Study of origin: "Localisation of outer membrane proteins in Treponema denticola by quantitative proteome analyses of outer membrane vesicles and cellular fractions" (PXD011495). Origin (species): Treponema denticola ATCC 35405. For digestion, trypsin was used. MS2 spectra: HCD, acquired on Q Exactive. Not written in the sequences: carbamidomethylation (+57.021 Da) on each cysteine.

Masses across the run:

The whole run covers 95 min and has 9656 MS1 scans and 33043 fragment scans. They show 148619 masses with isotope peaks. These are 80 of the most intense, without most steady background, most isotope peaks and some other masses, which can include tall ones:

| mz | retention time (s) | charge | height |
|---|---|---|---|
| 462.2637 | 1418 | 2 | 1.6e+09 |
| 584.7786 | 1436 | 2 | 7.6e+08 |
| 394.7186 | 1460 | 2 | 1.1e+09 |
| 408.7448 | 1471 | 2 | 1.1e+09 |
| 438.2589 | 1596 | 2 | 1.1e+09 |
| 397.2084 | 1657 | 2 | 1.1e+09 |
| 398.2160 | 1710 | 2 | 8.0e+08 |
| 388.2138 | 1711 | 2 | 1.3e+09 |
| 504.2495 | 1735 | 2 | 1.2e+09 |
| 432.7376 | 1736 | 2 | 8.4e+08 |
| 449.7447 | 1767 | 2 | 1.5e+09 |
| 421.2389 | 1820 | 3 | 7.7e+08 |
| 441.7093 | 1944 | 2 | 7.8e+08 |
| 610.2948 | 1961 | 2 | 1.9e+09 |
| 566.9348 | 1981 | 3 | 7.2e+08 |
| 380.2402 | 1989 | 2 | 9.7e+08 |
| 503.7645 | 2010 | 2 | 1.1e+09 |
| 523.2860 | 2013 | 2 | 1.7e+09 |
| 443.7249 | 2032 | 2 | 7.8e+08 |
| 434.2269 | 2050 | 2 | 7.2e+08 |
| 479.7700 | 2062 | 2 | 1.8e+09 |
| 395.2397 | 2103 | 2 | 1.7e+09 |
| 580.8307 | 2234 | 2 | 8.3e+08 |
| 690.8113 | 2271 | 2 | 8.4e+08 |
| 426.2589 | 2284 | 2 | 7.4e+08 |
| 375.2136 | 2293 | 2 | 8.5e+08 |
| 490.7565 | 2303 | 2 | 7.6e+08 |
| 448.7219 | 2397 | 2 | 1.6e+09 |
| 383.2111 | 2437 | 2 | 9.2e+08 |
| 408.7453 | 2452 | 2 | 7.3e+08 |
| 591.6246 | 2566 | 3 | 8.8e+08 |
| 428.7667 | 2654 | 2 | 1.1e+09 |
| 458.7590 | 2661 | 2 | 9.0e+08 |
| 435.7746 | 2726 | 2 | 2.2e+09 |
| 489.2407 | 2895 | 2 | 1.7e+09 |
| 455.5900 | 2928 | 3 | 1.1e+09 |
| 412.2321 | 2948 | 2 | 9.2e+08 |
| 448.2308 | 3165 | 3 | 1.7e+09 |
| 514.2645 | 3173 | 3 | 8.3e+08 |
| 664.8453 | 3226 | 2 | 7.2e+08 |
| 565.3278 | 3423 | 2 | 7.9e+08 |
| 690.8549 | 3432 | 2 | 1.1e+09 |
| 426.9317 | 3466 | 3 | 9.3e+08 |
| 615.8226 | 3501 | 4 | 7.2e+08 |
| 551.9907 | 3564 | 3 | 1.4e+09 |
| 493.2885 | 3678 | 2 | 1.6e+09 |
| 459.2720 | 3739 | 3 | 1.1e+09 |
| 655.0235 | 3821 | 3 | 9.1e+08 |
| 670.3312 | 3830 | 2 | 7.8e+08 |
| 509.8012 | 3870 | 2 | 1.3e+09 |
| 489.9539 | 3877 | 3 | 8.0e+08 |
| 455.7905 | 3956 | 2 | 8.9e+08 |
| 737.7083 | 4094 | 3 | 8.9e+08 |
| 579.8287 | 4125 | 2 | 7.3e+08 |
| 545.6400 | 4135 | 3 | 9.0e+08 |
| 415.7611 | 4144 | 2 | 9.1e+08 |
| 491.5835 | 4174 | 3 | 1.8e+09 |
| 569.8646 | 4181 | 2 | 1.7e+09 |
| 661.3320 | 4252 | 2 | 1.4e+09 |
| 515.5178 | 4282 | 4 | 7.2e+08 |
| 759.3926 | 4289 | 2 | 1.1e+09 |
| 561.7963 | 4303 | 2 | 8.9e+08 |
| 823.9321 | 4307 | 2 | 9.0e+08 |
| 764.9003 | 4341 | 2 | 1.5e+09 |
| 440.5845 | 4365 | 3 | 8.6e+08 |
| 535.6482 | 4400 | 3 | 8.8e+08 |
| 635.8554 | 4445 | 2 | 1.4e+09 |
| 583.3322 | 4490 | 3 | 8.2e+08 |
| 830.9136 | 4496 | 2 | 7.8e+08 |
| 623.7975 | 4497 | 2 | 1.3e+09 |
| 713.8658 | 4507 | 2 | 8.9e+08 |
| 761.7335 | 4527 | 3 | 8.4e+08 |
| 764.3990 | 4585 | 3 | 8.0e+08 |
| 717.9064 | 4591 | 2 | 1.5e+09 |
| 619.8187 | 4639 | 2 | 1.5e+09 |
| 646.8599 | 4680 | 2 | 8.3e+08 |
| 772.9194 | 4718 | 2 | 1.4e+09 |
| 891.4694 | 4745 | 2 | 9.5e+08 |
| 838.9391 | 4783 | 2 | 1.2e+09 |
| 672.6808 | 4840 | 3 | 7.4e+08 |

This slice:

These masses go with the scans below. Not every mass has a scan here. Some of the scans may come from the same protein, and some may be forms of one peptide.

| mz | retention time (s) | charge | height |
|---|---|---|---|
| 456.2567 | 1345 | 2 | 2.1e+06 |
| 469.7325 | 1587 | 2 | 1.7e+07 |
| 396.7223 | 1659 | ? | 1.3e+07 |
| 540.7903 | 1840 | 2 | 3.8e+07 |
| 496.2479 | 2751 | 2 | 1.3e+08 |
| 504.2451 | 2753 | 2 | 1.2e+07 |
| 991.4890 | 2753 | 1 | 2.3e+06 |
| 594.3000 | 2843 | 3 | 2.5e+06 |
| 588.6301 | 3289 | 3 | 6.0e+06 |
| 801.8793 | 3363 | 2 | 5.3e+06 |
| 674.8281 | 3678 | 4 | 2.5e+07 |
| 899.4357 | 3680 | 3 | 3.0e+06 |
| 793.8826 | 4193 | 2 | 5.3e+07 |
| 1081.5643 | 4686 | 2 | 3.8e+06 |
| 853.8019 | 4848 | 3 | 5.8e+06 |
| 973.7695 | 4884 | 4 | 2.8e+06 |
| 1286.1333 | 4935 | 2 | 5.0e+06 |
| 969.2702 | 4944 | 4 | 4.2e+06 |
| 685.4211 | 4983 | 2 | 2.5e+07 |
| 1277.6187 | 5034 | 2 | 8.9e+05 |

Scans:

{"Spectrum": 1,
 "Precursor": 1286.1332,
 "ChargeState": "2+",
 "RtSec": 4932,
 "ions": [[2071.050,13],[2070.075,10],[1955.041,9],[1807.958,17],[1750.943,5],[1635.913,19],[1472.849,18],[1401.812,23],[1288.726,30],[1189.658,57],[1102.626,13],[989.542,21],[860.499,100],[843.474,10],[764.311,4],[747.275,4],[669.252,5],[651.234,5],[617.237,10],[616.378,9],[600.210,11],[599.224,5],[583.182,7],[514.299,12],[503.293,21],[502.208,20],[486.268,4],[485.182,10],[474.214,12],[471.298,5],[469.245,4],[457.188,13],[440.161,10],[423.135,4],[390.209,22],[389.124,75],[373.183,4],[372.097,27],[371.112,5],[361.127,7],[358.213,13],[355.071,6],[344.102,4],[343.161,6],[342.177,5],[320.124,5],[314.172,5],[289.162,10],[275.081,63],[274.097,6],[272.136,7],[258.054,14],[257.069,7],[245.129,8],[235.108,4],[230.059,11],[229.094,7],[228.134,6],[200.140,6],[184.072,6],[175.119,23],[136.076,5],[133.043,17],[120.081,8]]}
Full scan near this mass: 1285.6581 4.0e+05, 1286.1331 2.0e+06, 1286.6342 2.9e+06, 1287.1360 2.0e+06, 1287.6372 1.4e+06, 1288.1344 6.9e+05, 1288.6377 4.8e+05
Likeliest peptide: CNNIDFGDYALVSLEPFLLTNR
Confidence in the match: 0.99
Lower-ranked matches: -
What each peak is:
860.499: y7
389.124: b3
275.081: b2
1189.658: y10
1288.726: y11
372.097: b3-NH3
1401.812: y12
175.119: y1
390.209: y3
503.293: y4
989.542: y8
502.208: b4
1635.913: y14
1472.849: y13
133.043: a1
1807.958: y16
258.054: b2-NH3
358.213: int PFL
1102.626: y9
474.214: a4
600.210: b5-NH3
843.474: y7-NH3
289.162: y2
617.237: b5
485.182: b4-NH3
616.378: y5
1955.041: y17
245.129: int PF
120.081: immonium F
229.094: int NN
257.069: b2-H2O
361.127: a3
272.136: y2-NH3
200.140: int NI-CO
228.134: int NI
343.161: int NID
1750.943: y15
371.112: b3-H2O
342.177: int NNI
136.076: immonium Y
471.298: int PFLL
320.124: int DFG
599.224: b5-H2O
747.275: b6-NH3
235.108: int YA
486.268: y4-NH3
764.311: b6
373.183: y3-NH3

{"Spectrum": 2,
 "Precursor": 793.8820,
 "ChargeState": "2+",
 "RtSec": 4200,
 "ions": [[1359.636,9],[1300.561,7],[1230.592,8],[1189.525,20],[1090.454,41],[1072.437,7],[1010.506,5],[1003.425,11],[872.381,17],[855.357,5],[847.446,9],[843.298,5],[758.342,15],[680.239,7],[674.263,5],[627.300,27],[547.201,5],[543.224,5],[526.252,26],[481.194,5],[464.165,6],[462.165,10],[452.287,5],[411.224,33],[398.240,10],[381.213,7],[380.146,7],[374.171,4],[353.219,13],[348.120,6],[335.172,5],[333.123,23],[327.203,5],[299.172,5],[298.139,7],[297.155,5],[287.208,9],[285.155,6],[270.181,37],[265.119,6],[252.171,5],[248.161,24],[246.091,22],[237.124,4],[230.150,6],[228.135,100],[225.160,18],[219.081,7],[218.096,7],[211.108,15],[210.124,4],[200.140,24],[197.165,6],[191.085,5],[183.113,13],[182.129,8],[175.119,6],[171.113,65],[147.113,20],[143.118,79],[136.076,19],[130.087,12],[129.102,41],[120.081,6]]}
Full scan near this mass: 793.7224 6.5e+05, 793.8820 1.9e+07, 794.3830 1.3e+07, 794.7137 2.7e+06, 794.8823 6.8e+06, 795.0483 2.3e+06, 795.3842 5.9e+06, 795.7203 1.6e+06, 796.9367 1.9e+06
Likeliest peptide: GIVQVSMNMTDYTK
Confidence in the match: 0.99
Lower-ranked matches: -
What each peak is:
228.135: int VQ
143.118: a2
171.113: b2
129.102: y1-H2O
1090.454: y9
270.181: b3
411.224: y3
627.300: y5
526.252: y4
248.161: y2
200.140: int VQ-CO
333.123: int SMN
246.091: int MN
147.113: y1
1189.525: y10
136.076: immonium Y
872.381: y7
758.342: y6
130.087: y1-NH3
1003.425: y8
462.165: int NMTD
398.240: b4
219.081: int SM
380.146: int TDY
381.213: b4-NH3
1072.437: y9-H2O
1300.561: y11-NH3
218.096: int MN-CO
464.165: int SMNM
230.150: y2-H2O
265.119: int YT
348.120: int MTD
327.203: int VQV
855.357: y7-NH3
191.085: int SM-CO
481.194: int TDYT
252.171: b3-H2O
237.124: int YT-CO

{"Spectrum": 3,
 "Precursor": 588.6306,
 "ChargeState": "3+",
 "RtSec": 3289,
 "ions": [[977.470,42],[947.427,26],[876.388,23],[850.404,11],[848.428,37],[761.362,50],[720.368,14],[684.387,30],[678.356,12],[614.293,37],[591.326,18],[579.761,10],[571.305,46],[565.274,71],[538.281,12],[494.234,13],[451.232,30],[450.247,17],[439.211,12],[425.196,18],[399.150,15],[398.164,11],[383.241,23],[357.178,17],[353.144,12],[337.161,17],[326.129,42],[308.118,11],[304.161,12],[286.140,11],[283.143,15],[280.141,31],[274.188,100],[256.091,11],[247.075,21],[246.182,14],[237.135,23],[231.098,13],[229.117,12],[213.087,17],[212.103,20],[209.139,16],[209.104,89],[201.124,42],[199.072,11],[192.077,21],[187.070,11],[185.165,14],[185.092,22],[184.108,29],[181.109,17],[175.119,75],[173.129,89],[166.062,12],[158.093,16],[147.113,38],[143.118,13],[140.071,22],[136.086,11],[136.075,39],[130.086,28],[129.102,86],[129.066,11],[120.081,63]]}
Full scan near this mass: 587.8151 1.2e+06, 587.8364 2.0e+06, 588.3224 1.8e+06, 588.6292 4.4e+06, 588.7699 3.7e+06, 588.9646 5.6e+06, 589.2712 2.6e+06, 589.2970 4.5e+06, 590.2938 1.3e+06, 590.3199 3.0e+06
Likeliest peptide: AHAGIDIGDTEIGMHVK
Confidence in the match: 0.99
Lower-ranked matches: -
What each peak is:
209.104: b2
129.102: y1-H2O
565.274: b6
571.305: y5
326.129: int GMH
147.113: y1
280.141: b3
684.387: y6
130.086: y1-NH3
383.241: y3
425.196: int GMHV
337.161: b4
181.109: a2
357.178: int AGID
450.247: b5
283.143: b6^2+
246.182: y2
439.211: int IGMH
678.356: b7
286.140: int GID
850.404: b9

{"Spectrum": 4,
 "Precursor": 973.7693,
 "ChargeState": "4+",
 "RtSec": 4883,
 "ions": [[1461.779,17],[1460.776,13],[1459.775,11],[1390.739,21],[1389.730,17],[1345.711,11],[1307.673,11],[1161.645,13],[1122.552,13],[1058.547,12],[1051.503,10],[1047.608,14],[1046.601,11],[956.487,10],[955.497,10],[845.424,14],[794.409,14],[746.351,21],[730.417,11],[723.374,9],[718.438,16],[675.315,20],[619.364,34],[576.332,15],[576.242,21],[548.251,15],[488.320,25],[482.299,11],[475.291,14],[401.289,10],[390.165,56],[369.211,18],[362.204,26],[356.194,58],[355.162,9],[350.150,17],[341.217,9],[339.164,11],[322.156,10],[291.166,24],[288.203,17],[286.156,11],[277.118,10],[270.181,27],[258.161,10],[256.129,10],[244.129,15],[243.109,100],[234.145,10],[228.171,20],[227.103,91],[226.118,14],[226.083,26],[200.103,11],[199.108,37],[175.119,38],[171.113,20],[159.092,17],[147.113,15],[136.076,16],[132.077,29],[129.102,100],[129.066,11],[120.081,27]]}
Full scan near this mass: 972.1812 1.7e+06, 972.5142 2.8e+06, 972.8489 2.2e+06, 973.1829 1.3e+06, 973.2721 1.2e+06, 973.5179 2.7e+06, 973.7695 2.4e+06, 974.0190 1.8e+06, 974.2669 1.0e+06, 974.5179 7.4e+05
Likeliest peptide: GAPEYWVAVVKPGTIIFELAGVDKNLAEQAM[+15.9949]TLAGSK with an M+2 precursor
Confidence in the match: 0.90
Lower-ranked matches: -
What each peak is:
129.102: y1-H2O
120.081: immonium F
362.204: y4
291.166: y3
159.092: immonium W
136.076: immonium Y
147.113: y1
576.332: y6
226.118: b3
794.409: y8
475.291: y5
1122.552: y11
1058.547: y11-CH4SO
129.066: b2
1345.711: y26^2+
1051.503: y10
234.145: y2
355.162: b4
723.374: y7

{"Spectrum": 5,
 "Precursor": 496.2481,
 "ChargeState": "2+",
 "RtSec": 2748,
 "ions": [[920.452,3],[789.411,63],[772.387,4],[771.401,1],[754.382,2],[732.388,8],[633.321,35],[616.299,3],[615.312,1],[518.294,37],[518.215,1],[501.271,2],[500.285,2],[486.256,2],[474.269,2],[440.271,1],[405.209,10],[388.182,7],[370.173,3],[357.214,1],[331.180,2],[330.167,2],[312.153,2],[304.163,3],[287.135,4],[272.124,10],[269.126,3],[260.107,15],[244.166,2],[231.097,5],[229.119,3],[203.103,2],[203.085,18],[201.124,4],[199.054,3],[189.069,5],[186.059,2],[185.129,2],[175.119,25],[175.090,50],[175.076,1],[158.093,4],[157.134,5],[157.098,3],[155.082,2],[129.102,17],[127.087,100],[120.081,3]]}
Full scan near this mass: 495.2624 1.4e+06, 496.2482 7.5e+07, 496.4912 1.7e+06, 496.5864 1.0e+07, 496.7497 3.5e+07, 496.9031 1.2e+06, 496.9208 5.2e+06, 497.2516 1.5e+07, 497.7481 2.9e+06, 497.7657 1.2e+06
Likeliest peptide: AMGVDLTER
Confidence in the match: 0.99
Lower-ranked matches: -
What each peak is:
789.411: y7
175.090: a2
518.294: y4
633.321: y5
175.119: y1
203.085: b2
129.102: int GV-CO
260.107: b3
272.124: int GVD
405.209: y3
732.388: y6
388.182: y3-NH3
189.069: int MG
231.097: int TE
201.124: int DL-CO
158.093: y1-NH3
772.387: y7-NH3
287.135: y2-NH3
157.098: int GV
616.299: y5-NH3
304.163: y2
229.119: int DL
920.452: y8
330.167: int DLT
501.271: y4-NH3
500.285: y4-H2O
203.103: int TE-CO
312.153: int DLT-H2O
771.401: y7-H2O
615.312: y5-H2O

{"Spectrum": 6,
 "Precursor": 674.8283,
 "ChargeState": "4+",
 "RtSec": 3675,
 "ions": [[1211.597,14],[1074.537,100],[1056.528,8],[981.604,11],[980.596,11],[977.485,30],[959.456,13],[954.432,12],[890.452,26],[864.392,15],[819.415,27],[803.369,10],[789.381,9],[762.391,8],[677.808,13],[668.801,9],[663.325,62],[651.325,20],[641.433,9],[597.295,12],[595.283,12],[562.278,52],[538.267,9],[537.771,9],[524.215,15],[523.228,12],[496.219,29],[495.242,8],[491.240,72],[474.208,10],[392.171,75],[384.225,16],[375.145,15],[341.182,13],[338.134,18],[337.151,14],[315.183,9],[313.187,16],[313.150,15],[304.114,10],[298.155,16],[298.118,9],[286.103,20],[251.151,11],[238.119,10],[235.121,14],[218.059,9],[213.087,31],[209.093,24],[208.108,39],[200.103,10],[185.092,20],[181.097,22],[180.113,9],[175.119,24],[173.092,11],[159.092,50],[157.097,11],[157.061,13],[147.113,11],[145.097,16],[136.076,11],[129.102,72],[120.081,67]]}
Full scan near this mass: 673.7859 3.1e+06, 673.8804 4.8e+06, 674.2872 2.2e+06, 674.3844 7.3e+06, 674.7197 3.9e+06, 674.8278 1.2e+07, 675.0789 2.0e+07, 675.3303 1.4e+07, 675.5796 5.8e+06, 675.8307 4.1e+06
Likeliest peptide: QPEWKPDFGGTEIHPSAGVTAVGCR
Confidence in the match: 0.90
Lower-ranked matches: -
What each peak is:
1074.537: y11
392.171: y3
491.240: y4
129.102: int GV-CO
120.081: immonium F
663.325: y6
562.278: y5
159.092: immonium W
208.108: b2-H2O
213.087: int PD
977.485: y10
819.415: y8
890.452: y9
175.119: y1
209.093: b2-NH3
185.092: int PS
651.325: b5-H2O
338.134: b3-NH3
145.097: int TA-CO
864.392: b7-NH3
375.145: y3-NH3
524.215: b4-NH3
313.150: int PSAG
337.151: b3-H2O
235.121: int HP
1211.597: y12
341.182: int KPD
677.808: b12-H2O^2+
523.228: b4-H2O
597.295: y12-H2O^2+
173.092: int TA
157.097: int GV
251.151: int IH
803.369: b14-NH3^2+
315.183: int WK
537.771: y11^2+
218.059: int GC
1056.528: y11-H2O
762.391: y7

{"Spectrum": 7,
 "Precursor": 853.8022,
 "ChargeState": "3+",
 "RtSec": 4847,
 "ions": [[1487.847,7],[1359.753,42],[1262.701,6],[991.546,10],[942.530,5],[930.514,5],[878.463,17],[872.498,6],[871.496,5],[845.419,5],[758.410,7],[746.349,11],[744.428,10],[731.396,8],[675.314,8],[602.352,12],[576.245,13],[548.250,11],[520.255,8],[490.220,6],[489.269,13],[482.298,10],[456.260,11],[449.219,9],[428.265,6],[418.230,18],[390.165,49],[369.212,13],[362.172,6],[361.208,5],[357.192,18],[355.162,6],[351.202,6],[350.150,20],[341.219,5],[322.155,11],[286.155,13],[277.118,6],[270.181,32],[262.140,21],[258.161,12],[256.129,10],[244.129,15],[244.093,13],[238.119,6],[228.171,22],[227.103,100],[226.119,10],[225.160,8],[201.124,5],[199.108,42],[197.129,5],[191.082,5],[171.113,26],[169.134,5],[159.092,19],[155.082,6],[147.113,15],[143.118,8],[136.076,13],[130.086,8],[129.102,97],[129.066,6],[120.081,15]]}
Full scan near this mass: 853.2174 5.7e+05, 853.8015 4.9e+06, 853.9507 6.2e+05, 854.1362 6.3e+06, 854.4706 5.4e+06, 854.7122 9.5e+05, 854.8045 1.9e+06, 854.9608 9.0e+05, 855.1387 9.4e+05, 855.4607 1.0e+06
Likeliest peptide: GAPEYWVAVVKPGTIIFELAGVDK
Confidence in the match: 0.99
Lower-ranked matches: -
What each peak is:
129.102: y1-H2O
390.165: int PEY
1359.753: y13
270.181: int VAV
262.140: y2
159.092: immonium W
357.192: y7-H2O^2+
418.230: y4
878.463: y8
120.081: immonium F
147.113: y1
244.129: y2-H2O
136.076: immonium Y
489.269: y5
369.212: int PGTI
576.245: int PEYW
602.352: y6
456.260: int WVAV
746.349: int PEYWVA
256.129: int PGT
991.546: y9
482.298: int PGTII
226.119: b3
744.428: y14^2+
449.219: int YWV
675.314: int PEYWV
520.255: int YWVA
731.396: y7
130.086: y1-NH3
1487.847: y14
355.162: b4
129.066: b2
238.119: int PGT-H2O
1262.701: y12
341.219: int LAGV
361.208: y3

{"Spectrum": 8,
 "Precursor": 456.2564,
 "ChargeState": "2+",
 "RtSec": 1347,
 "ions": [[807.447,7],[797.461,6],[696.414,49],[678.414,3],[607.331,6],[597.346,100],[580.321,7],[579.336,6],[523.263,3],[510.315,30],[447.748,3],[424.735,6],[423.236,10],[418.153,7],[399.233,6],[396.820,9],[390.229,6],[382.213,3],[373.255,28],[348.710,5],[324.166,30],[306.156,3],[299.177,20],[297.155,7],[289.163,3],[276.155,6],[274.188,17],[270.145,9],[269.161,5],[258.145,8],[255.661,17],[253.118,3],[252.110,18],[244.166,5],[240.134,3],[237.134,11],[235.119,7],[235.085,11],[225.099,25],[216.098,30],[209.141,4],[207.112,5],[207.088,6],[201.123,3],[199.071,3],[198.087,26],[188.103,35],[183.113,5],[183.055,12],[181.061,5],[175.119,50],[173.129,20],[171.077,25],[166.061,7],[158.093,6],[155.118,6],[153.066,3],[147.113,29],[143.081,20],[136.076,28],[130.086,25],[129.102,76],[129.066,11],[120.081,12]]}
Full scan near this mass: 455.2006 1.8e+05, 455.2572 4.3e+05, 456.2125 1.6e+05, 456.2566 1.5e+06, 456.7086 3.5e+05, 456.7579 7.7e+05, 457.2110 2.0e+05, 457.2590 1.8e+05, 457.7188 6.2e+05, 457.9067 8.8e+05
Likeliest peptide: NTVSHVVR
Confidence in the match: 0.99
Lower-ranked matches: -
What each peak is:
597.346: y5
175.119: y1
696.414: y6
188.103: a2
324.166: int VSH
216.098: b2
510.315: y4
373.255: y3
198.087: b2-H2O
225.099: int SH
173.129: int TV-CO
299.177: y5^2+
255.661: y4^2+
274.188: y2
237.134: int HV
423.236: int VSHV
297.155: b3-H2O
580.321: y5-NH3
207.088: int SH-H2O
399.233: y7^2+
390.229: y7-H2O^2+
158.093: y1-NH3
579.336: y5-H2O
797.461: y7
183.113: int TV-H2O
348.710: y6^2+
209.141: int HV-CO
306.156: int VSH-H2O
199.071: b2-NH3
201.123: int TV
447.748: p-NH3^2+

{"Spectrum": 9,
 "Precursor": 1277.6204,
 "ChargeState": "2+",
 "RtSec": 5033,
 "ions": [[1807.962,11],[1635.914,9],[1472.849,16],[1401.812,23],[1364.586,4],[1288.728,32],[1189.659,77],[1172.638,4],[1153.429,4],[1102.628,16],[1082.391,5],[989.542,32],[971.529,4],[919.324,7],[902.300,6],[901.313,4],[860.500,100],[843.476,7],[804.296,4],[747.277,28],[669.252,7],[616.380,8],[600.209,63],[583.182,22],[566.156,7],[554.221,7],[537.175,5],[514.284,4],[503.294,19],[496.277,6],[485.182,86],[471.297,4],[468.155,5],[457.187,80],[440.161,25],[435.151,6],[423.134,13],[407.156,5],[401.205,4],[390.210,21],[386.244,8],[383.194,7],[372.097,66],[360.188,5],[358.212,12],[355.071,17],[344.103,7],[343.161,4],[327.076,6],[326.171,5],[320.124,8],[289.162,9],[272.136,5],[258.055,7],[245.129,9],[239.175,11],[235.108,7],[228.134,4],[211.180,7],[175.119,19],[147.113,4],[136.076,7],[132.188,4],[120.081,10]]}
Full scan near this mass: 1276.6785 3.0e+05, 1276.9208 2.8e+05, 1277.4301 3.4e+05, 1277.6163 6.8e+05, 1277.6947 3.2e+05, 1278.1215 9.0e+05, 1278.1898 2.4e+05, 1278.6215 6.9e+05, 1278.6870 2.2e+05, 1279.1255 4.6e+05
Compared with scan 1, this peptide measures about 17.03 Da lighter. Recurring here: scan 1's y8, y9, y10, y11, y12, y13, y14 and y16. Shifted by that mass: that scan's b2 to 258.055, b3 to 372.097, b4 to 485.182, b5 to 600.209, b6 to 747.277.
Likeliest peptide: CN[-17.0265]NIDFGDYALVSLEPFLLTNR
Confidence in the match: 0.50
Lower-ranked matches: CNN[-17.0265]IDFGDYALVSLEPFLLTNR - 0.25
Same sequence; the site is what is uncertain.
What each peak is, assuming the first:
860.500: y7
485.182: b4
457.187: a4
1189.659: y10
372.097: b3
600.209: b5
1288.728: y11
989.542: y8
747.277: b6
1401.812: y12
583.182: b5-NH3
390.210: y3
175.119: y1
503.294: y4
355.071: b3-NH3
1102.628: y9
1472.849: y13
358.212: int PFL
1807.962: y16
120.081: immonium F
1635.914: y14
289.162: y2
245.129: int PF
616.380: y5
320.124: int DFG
344.103: a3
843.476: y7-NH3
258.055: b2
919.324: b8
136.076: immonium Y
235.108: int YA
435.151: int DFGD
902.300: b8-NH3
468.155: b4-NH3
1082.391: b9
272.136: y2-NH3
407.156: int GDYA
971.529: y8-H2O
343.161: int NID
471.297: int PFLL
1172.638: y10-NH3
901.313: b8-H2O
804.296: b7
228.134: int NI
1153.429: b10

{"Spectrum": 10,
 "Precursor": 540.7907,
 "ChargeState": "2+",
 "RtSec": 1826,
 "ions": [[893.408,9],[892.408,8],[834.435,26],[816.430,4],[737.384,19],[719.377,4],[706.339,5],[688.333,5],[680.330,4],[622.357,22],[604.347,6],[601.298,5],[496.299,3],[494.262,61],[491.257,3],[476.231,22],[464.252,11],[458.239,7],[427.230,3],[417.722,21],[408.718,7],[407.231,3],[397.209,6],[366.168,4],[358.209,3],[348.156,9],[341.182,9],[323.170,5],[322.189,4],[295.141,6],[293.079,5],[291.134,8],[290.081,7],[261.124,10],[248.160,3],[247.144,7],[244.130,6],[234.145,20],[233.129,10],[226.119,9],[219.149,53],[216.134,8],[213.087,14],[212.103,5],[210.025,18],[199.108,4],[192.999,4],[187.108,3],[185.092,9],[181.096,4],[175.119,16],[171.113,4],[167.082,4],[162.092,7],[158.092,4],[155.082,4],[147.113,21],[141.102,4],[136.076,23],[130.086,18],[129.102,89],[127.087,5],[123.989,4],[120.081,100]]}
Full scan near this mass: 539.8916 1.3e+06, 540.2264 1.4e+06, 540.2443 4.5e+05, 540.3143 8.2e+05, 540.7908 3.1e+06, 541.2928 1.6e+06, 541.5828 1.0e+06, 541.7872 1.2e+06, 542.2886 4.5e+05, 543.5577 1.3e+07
Likeliest peptide: VFPDKPYSK
Confidence in the match: 0.99
Lower-ranked matches: -
What each peak is:
120.081: immonium F
129.102: y1-H2O
494.262: y4
219.149: a2
834.435: y7
136.076: immonium Y
622.357: y5
417.722: y7^2+
147.113: y1
234.145: y2
737.384: y6
130.086: y1-NH3
213.087: int PD
233.129: int PY-CO
261.124: int PY
348.156: int PYS
341.182: int PDK
185.092: int PD-CO
216.134: y2-H2O
247.144: b2
408.718: y7-H2O^2+
397.209: y3
604.347: y5-H2O
244.130: int DK
688.333: int PDKPYS
601.298: int PDKPY
816.430: y7-H2O
719.377: y6-H2O
491.257: y8^2+

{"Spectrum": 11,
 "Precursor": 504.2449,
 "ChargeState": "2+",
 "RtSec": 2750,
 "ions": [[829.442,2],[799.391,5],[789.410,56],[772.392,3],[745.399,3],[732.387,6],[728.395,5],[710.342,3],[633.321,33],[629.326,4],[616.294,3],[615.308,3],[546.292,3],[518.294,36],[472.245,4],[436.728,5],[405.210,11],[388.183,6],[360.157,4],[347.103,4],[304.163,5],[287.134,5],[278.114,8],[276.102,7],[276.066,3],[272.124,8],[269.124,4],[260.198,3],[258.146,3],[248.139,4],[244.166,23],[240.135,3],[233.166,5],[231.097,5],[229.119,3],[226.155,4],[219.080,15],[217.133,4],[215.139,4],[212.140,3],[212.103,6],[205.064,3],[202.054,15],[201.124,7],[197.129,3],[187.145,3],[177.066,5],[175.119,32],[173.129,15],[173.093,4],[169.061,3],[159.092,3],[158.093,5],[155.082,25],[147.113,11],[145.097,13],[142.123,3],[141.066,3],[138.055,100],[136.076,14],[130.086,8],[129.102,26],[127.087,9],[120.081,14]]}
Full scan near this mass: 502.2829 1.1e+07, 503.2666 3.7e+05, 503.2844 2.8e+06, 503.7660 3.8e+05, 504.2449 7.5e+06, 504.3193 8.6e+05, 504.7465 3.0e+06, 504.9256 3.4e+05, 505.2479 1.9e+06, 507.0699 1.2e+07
Relative to scan 5, this peptide measures about 15.99 Da heavier. The peaks in common include scan 5's y1, y2, y3, y4, y5, y6 and y7. Moved by the same mass: that scan's b2 to 219.080, b3 to 276.102.
Likeliest peptide: AM[+15.9949]GVDLTER
Confidence in the match: 0.99
Lower-ranked matches: -
What each peak is:
789.410: y7
518.294: y4
633.321: y5
175.119: y1
155.082: b2-CH4SO
219.080: b2
405.210: y3
272.124: int GVD
276.102: b3
388.183: y3-NH3
732.387: y6
212.103: b3-CH4SO
158.093: y1-NH3
287.134: y2-NH3
304.163: y2
472.245: p-CH4SO^2+
772.392: y7-NH3
615.308: y5-H2O
616.294: y5-NH3

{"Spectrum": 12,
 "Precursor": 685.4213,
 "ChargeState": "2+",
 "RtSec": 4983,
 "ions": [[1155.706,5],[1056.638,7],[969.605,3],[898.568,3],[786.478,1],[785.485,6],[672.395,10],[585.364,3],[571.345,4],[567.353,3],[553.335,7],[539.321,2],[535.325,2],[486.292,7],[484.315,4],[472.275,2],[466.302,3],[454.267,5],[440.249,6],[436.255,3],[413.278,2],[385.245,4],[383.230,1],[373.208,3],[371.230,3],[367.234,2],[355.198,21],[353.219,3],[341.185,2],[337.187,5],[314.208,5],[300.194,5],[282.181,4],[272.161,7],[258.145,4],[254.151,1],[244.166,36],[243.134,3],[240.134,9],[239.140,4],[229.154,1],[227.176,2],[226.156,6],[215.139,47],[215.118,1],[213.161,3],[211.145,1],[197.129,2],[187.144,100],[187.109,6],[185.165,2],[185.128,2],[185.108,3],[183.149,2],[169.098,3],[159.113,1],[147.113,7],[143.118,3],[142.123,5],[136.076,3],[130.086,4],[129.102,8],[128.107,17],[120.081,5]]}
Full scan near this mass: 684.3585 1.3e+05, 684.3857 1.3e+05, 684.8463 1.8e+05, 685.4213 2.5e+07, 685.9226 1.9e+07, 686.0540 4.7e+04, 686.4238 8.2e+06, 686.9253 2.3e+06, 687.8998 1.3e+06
Likeliest peptide: TIVSALLSVLEPK
Confidence in the match: 0.99
Lower-ranked matches: -
What each peak is:
187.144: a2
215.139: b2
244.166: y2
355.198: y3-H2O
672.395: y6
240.134: int VSA-H2O
129.102: y1-H2O
1056.638: y10
147.113: y1
272.161: int SAL
486.292: y4
785.485: b8
187.109: int VS
226.156: y2-H2O
300.194: int IVS
1155.706: y11
454.267: b5-H2O
314.208: b3
282.181: int IVS-H2O
385.245: int SALL
130.086: y1-NH3
258.145: int VSA
243.134: int LE
169.098: int VS-H2O
898.568: y8
373.208: y3
969.605: y9
213.161: int IV
585.364: b6
567.353: b6-H2O
371.230: int IVSA
227.176: int LL
472.275: b5
413.278: int LLSV
197.129: b2-H2O
185.165: int IV-CO
185.128: int AL
254.151: int SAL-H2O
383.230: b4-H2O
159.113: int VS-CO

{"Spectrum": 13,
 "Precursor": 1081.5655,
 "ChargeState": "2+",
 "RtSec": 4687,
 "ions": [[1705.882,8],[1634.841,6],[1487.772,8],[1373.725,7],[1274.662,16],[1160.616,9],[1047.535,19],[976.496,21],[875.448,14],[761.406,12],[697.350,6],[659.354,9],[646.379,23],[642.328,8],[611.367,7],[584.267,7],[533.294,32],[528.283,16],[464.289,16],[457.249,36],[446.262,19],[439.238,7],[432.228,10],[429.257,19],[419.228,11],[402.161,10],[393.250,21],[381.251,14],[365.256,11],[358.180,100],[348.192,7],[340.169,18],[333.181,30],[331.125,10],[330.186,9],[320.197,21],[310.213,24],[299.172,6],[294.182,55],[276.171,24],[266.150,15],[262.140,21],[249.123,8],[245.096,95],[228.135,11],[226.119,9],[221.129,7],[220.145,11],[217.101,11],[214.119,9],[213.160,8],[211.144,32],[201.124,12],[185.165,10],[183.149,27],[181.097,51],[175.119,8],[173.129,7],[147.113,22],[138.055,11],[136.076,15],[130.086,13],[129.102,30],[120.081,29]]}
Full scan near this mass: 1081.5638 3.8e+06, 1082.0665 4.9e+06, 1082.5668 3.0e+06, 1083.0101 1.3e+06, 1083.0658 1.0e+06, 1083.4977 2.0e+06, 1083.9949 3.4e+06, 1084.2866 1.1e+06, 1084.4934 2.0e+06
Likeliest peptide: M[+15.9949]PLVAFNVNLATNDLSIADK
Confidence in the match: 0.99
Lower-ranked matches: -
What each peak is:
358.180: b3
245.096: b2
294.182: b3-CH4SO
181.097: b2-CH4SO
457.249: b4
533.294: y5
211.144: int PL
333.181: y3
129.102: y1-H2O
120.081: immonium F
183.149: int PL-CO
310.213: int PLV
646.379: y6
147.113: y1
976.496: y9
262.140: y2
393.250: b4-CH4SO
1047.535: y10
446.262: y4
429.257: a4
340.169: b3-H2O
464.289: b5-CH4SO
528.283: b5
1274.662: y12
875.448: y8
381.251: int PLVA
130.086: y1-NH3
201.124: int LS
761.406: y7
217.101: a2
228.135: int NL
331.125: int TND
402.161: int ATND
185.165: int LV-CO
432.228: int VAFN
1160.616: y11
330.186: a3
214.119: int NV
1705.882: y16
1487.772: y14
213.160: int LV
439.238: b4-H2O
173.129: int LS-CO
1373.725: y13
1634.841: y15
299.172: int NLA

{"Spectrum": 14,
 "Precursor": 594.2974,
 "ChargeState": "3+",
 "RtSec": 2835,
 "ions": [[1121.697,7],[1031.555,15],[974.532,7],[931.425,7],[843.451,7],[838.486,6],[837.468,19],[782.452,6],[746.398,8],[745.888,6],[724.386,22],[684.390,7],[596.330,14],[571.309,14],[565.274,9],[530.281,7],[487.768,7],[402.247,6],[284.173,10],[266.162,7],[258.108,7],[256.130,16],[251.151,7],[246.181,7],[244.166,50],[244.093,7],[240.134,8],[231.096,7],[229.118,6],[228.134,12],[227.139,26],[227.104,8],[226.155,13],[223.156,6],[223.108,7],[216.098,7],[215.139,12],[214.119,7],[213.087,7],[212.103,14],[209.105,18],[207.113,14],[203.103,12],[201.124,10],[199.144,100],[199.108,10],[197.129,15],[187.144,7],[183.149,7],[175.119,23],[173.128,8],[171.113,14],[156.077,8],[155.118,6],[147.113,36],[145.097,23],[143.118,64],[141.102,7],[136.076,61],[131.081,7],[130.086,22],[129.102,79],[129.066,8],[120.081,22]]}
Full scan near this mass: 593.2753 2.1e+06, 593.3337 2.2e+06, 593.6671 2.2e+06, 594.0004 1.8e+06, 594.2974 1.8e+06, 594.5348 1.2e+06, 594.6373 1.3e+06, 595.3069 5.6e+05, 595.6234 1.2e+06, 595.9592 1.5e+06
Likeliest peptide: AHAGIDIGDTEIGM[+15.9949]HVK with an M+1 precursor
Confidence in the match: 0.65
Lower-ranked matches: KPAMEGRTM[+15.9949]SMTLSPK - 0.10
The fragments do not clearly separate these candidates.
What each peak is, assuming the first:
129.102: y1-H2O
147.113: y1
130.086: y1-NH3
209.105: b2
565.274: b6
530.281: y4
246.181: y2

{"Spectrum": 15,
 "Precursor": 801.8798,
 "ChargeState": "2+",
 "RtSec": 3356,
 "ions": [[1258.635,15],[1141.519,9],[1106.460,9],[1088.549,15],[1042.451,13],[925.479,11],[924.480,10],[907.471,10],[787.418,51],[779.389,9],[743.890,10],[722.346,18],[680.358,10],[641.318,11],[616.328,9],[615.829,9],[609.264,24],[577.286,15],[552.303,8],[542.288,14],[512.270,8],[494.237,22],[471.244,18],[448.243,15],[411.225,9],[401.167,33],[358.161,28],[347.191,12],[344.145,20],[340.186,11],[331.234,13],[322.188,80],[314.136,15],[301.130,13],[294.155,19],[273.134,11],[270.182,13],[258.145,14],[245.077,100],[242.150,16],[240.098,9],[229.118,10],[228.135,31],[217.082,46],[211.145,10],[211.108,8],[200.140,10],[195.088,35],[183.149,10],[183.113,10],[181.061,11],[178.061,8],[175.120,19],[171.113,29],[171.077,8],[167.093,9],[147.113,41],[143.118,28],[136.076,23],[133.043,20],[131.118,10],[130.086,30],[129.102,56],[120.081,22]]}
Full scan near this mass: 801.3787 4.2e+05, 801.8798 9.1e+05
Relative to scan 2, the neutral mass is about 16.00 Da heavier. The peaks in common include that scan's b2, b3, y1 and y3. Shifted by that mass: scan 2's y9 to 1106.460.
Likeliest peptide: GIVQVSM[+15.9949]NMTDYTK
Confidence in the match: 0.55
Lower-ranked matches: GIVQVSMNM[+15.9949]TDYTK - 0.30
Same sequence; the site is what is uncertain.
What each peak is, assuming the first:
129.102: y1-H2O
147.113: y1
130.086: y1-NH3
171.113: b2
143.118: a2
136.076: immonium Y
270.182: b3
1042.451: y9-CH4SO
1106.460: y9
1141.519: y10-CH4SO
411.225: y3

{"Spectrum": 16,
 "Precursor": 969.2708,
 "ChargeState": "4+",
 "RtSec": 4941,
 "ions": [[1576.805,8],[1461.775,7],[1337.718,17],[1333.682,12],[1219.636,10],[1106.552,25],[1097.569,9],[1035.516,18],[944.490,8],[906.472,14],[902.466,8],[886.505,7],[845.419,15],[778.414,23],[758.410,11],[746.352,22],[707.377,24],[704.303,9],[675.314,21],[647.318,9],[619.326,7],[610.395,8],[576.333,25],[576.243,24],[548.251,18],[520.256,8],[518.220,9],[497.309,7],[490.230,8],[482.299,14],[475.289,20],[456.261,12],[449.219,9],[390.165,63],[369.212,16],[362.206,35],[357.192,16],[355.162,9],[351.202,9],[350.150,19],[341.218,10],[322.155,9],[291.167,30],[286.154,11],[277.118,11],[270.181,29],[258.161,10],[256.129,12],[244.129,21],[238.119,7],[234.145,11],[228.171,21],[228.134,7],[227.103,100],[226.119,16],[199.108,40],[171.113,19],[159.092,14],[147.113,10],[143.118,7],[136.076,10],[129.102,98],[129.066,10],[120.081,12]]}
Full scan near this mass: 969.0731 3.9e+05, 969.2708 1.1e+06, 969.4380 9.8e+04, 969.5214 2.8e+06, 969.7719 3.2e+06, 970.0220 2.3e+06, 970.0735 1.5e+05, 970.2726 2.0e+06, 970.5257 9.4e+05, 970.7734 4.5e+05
Compared with scan 7, the neutral mass is about 1314.67 Da heavier. Recurring here: scan 7's b2, b3, b4 and y1. Shifted by that mass: scan 7's y2 to 1576.805 (y15 here).
Likeliest peptide: GAPEYWVAVVKPGTIIFELAGVDKNLAEQAMTLAGSK
Confidence in the match: 0.99
Lower-ranked matches: -
What each peak is:
129.102: y1-H2O
390.165: int PEY
362.206: y4
291.167: y3
270.181: int VAV
576.333: y6
1106.552: y11
707.377: y7
576.243: int PEYW
778.414: y8
746.352: int PEYWVA
675.314: int PEYWV
475.289: y5
1035.516: y10
1337.718: y26^2+
369.212: int PGTI
357.192: int WVA
226.119: b3
159.092: immonium W
906.472: y9
482.299: int PGTII
456.261: int WVAV
1333.682: y13
120.081: immonium F
256.129: int PGT
234.145: y2
1219.636: y12
147.113: y1
341.218: int LAGV
129.066: b2
136.076: immonium Y
355.162: b4
449.219: int YWV
518.220: b5
704.303: b6
1576.805: y15
520.256: int YWVA
490.230: a5
902.466: y18^2+
238.119: int PGT-H2O
1461.775: y14
228.134: int AGV

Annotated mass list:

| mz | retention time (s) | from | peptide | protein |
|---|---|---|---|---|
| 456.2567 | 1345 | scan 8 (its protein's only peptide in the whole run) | NTVSHVVR | SanA protein, putative (Q73K87) (rests on one peptide) |
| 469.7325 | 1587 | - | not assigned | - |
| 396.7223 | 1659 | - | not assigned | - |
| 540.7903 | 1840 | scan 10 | VFPDKPYSK | rplP |
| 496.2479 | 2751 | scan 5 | AMGVDLTER | glutamate formimidoyltransferase (Q73QZ7) |
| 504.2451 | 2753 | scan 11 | AM[+15.9949]GVDLTER | glutamate formimidoyltransferase (Q73QZ7) |
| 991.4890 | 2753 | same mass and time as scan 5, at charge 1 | AMGVDLTER | glutamate formimidoyltransferase (Q73QZ7) |
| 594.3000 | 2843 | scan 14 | AHAGIDIGDTEIGM[+15.9949]HVK with an M+1 precursor (uncertain) | TDE_1278, if the peptide is right |
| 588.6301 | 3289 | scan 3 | AHAGIDIGDTEIGMHVK | TDE_1278 |
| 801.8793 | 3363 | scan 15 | GIVQVSM[+15.9949]NMTDYTK (site uncertain) | glutamate formimidoyltransferase (Q73QZ7) |
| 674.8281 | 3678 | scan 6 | QPEWKPDFGGTEIHPSAGVTAVGCR | glutamate formimidoyltransferase (Q73QZ7) |
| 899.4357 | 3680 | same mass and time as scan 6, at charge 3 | QPEWKPDFGGTEIHPSAGVTAVGCR | glutamate formimidoyltransferase (Q73QZ7) |
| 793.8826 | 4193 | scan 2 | GIVQVSMNMTDYTK | glutamate formimidoyltransferase (Q73QZ7) |
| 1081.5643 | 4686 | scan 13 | M[+15.9949]PLVAFNVNLATNDLSIADK | glutamate formimidoyltransferase (Q73QZ7) |
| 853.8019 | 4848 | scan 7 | GAPEYWVAVVKPGTIIFELAGVDK | rplP |
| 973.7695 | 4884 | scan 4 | GAPEYWVAVVKPGTIIFELAGVDKNLAEQAM[+15.9949]TLAGSK with an M+2 precursor | rplP |
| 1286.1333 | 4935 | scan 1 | CNNIDFGDYALVSLEPFLLTNR | rplP |
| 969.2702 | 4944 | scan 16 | GAPEYWVAVVKPGTIIFELAGVDKNLAEQAMTLAGSK | rplP |
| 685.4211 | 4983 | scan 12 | TIVSALLSVLEPK | TDE_1278 |
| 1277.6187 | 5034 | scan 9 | CN[-17.0265]NIDFGDYALVSLEPFLLTNR (uncertain) | rplP, if the peptide is right |

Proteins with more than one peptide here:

- Scans 1, 4, 7, 10 and 16: 4 peptides of Large ribosomal subunit protein uL16 (rplP, Q73PM5). These scans cover residues 25-46, 69-77 and 89-125 of its 139 residues. Scan 9 may belong here too.
- Scans 2, 5, 6, 11, 13 and 15: 4 peptides of glutamate formimidoyltransferase (TDE_0296, Q73QZ7). These scans cover residues 156-200 and 217-239 of its 299 residues.
- Scans 3 and 12: 2 peptides of UPF0340 protein TDE_1278 (TDE_1278, Q73N77). These scans cover residues 57-69 and 131-147 of its 186 residues. Scan 14 may belong here too.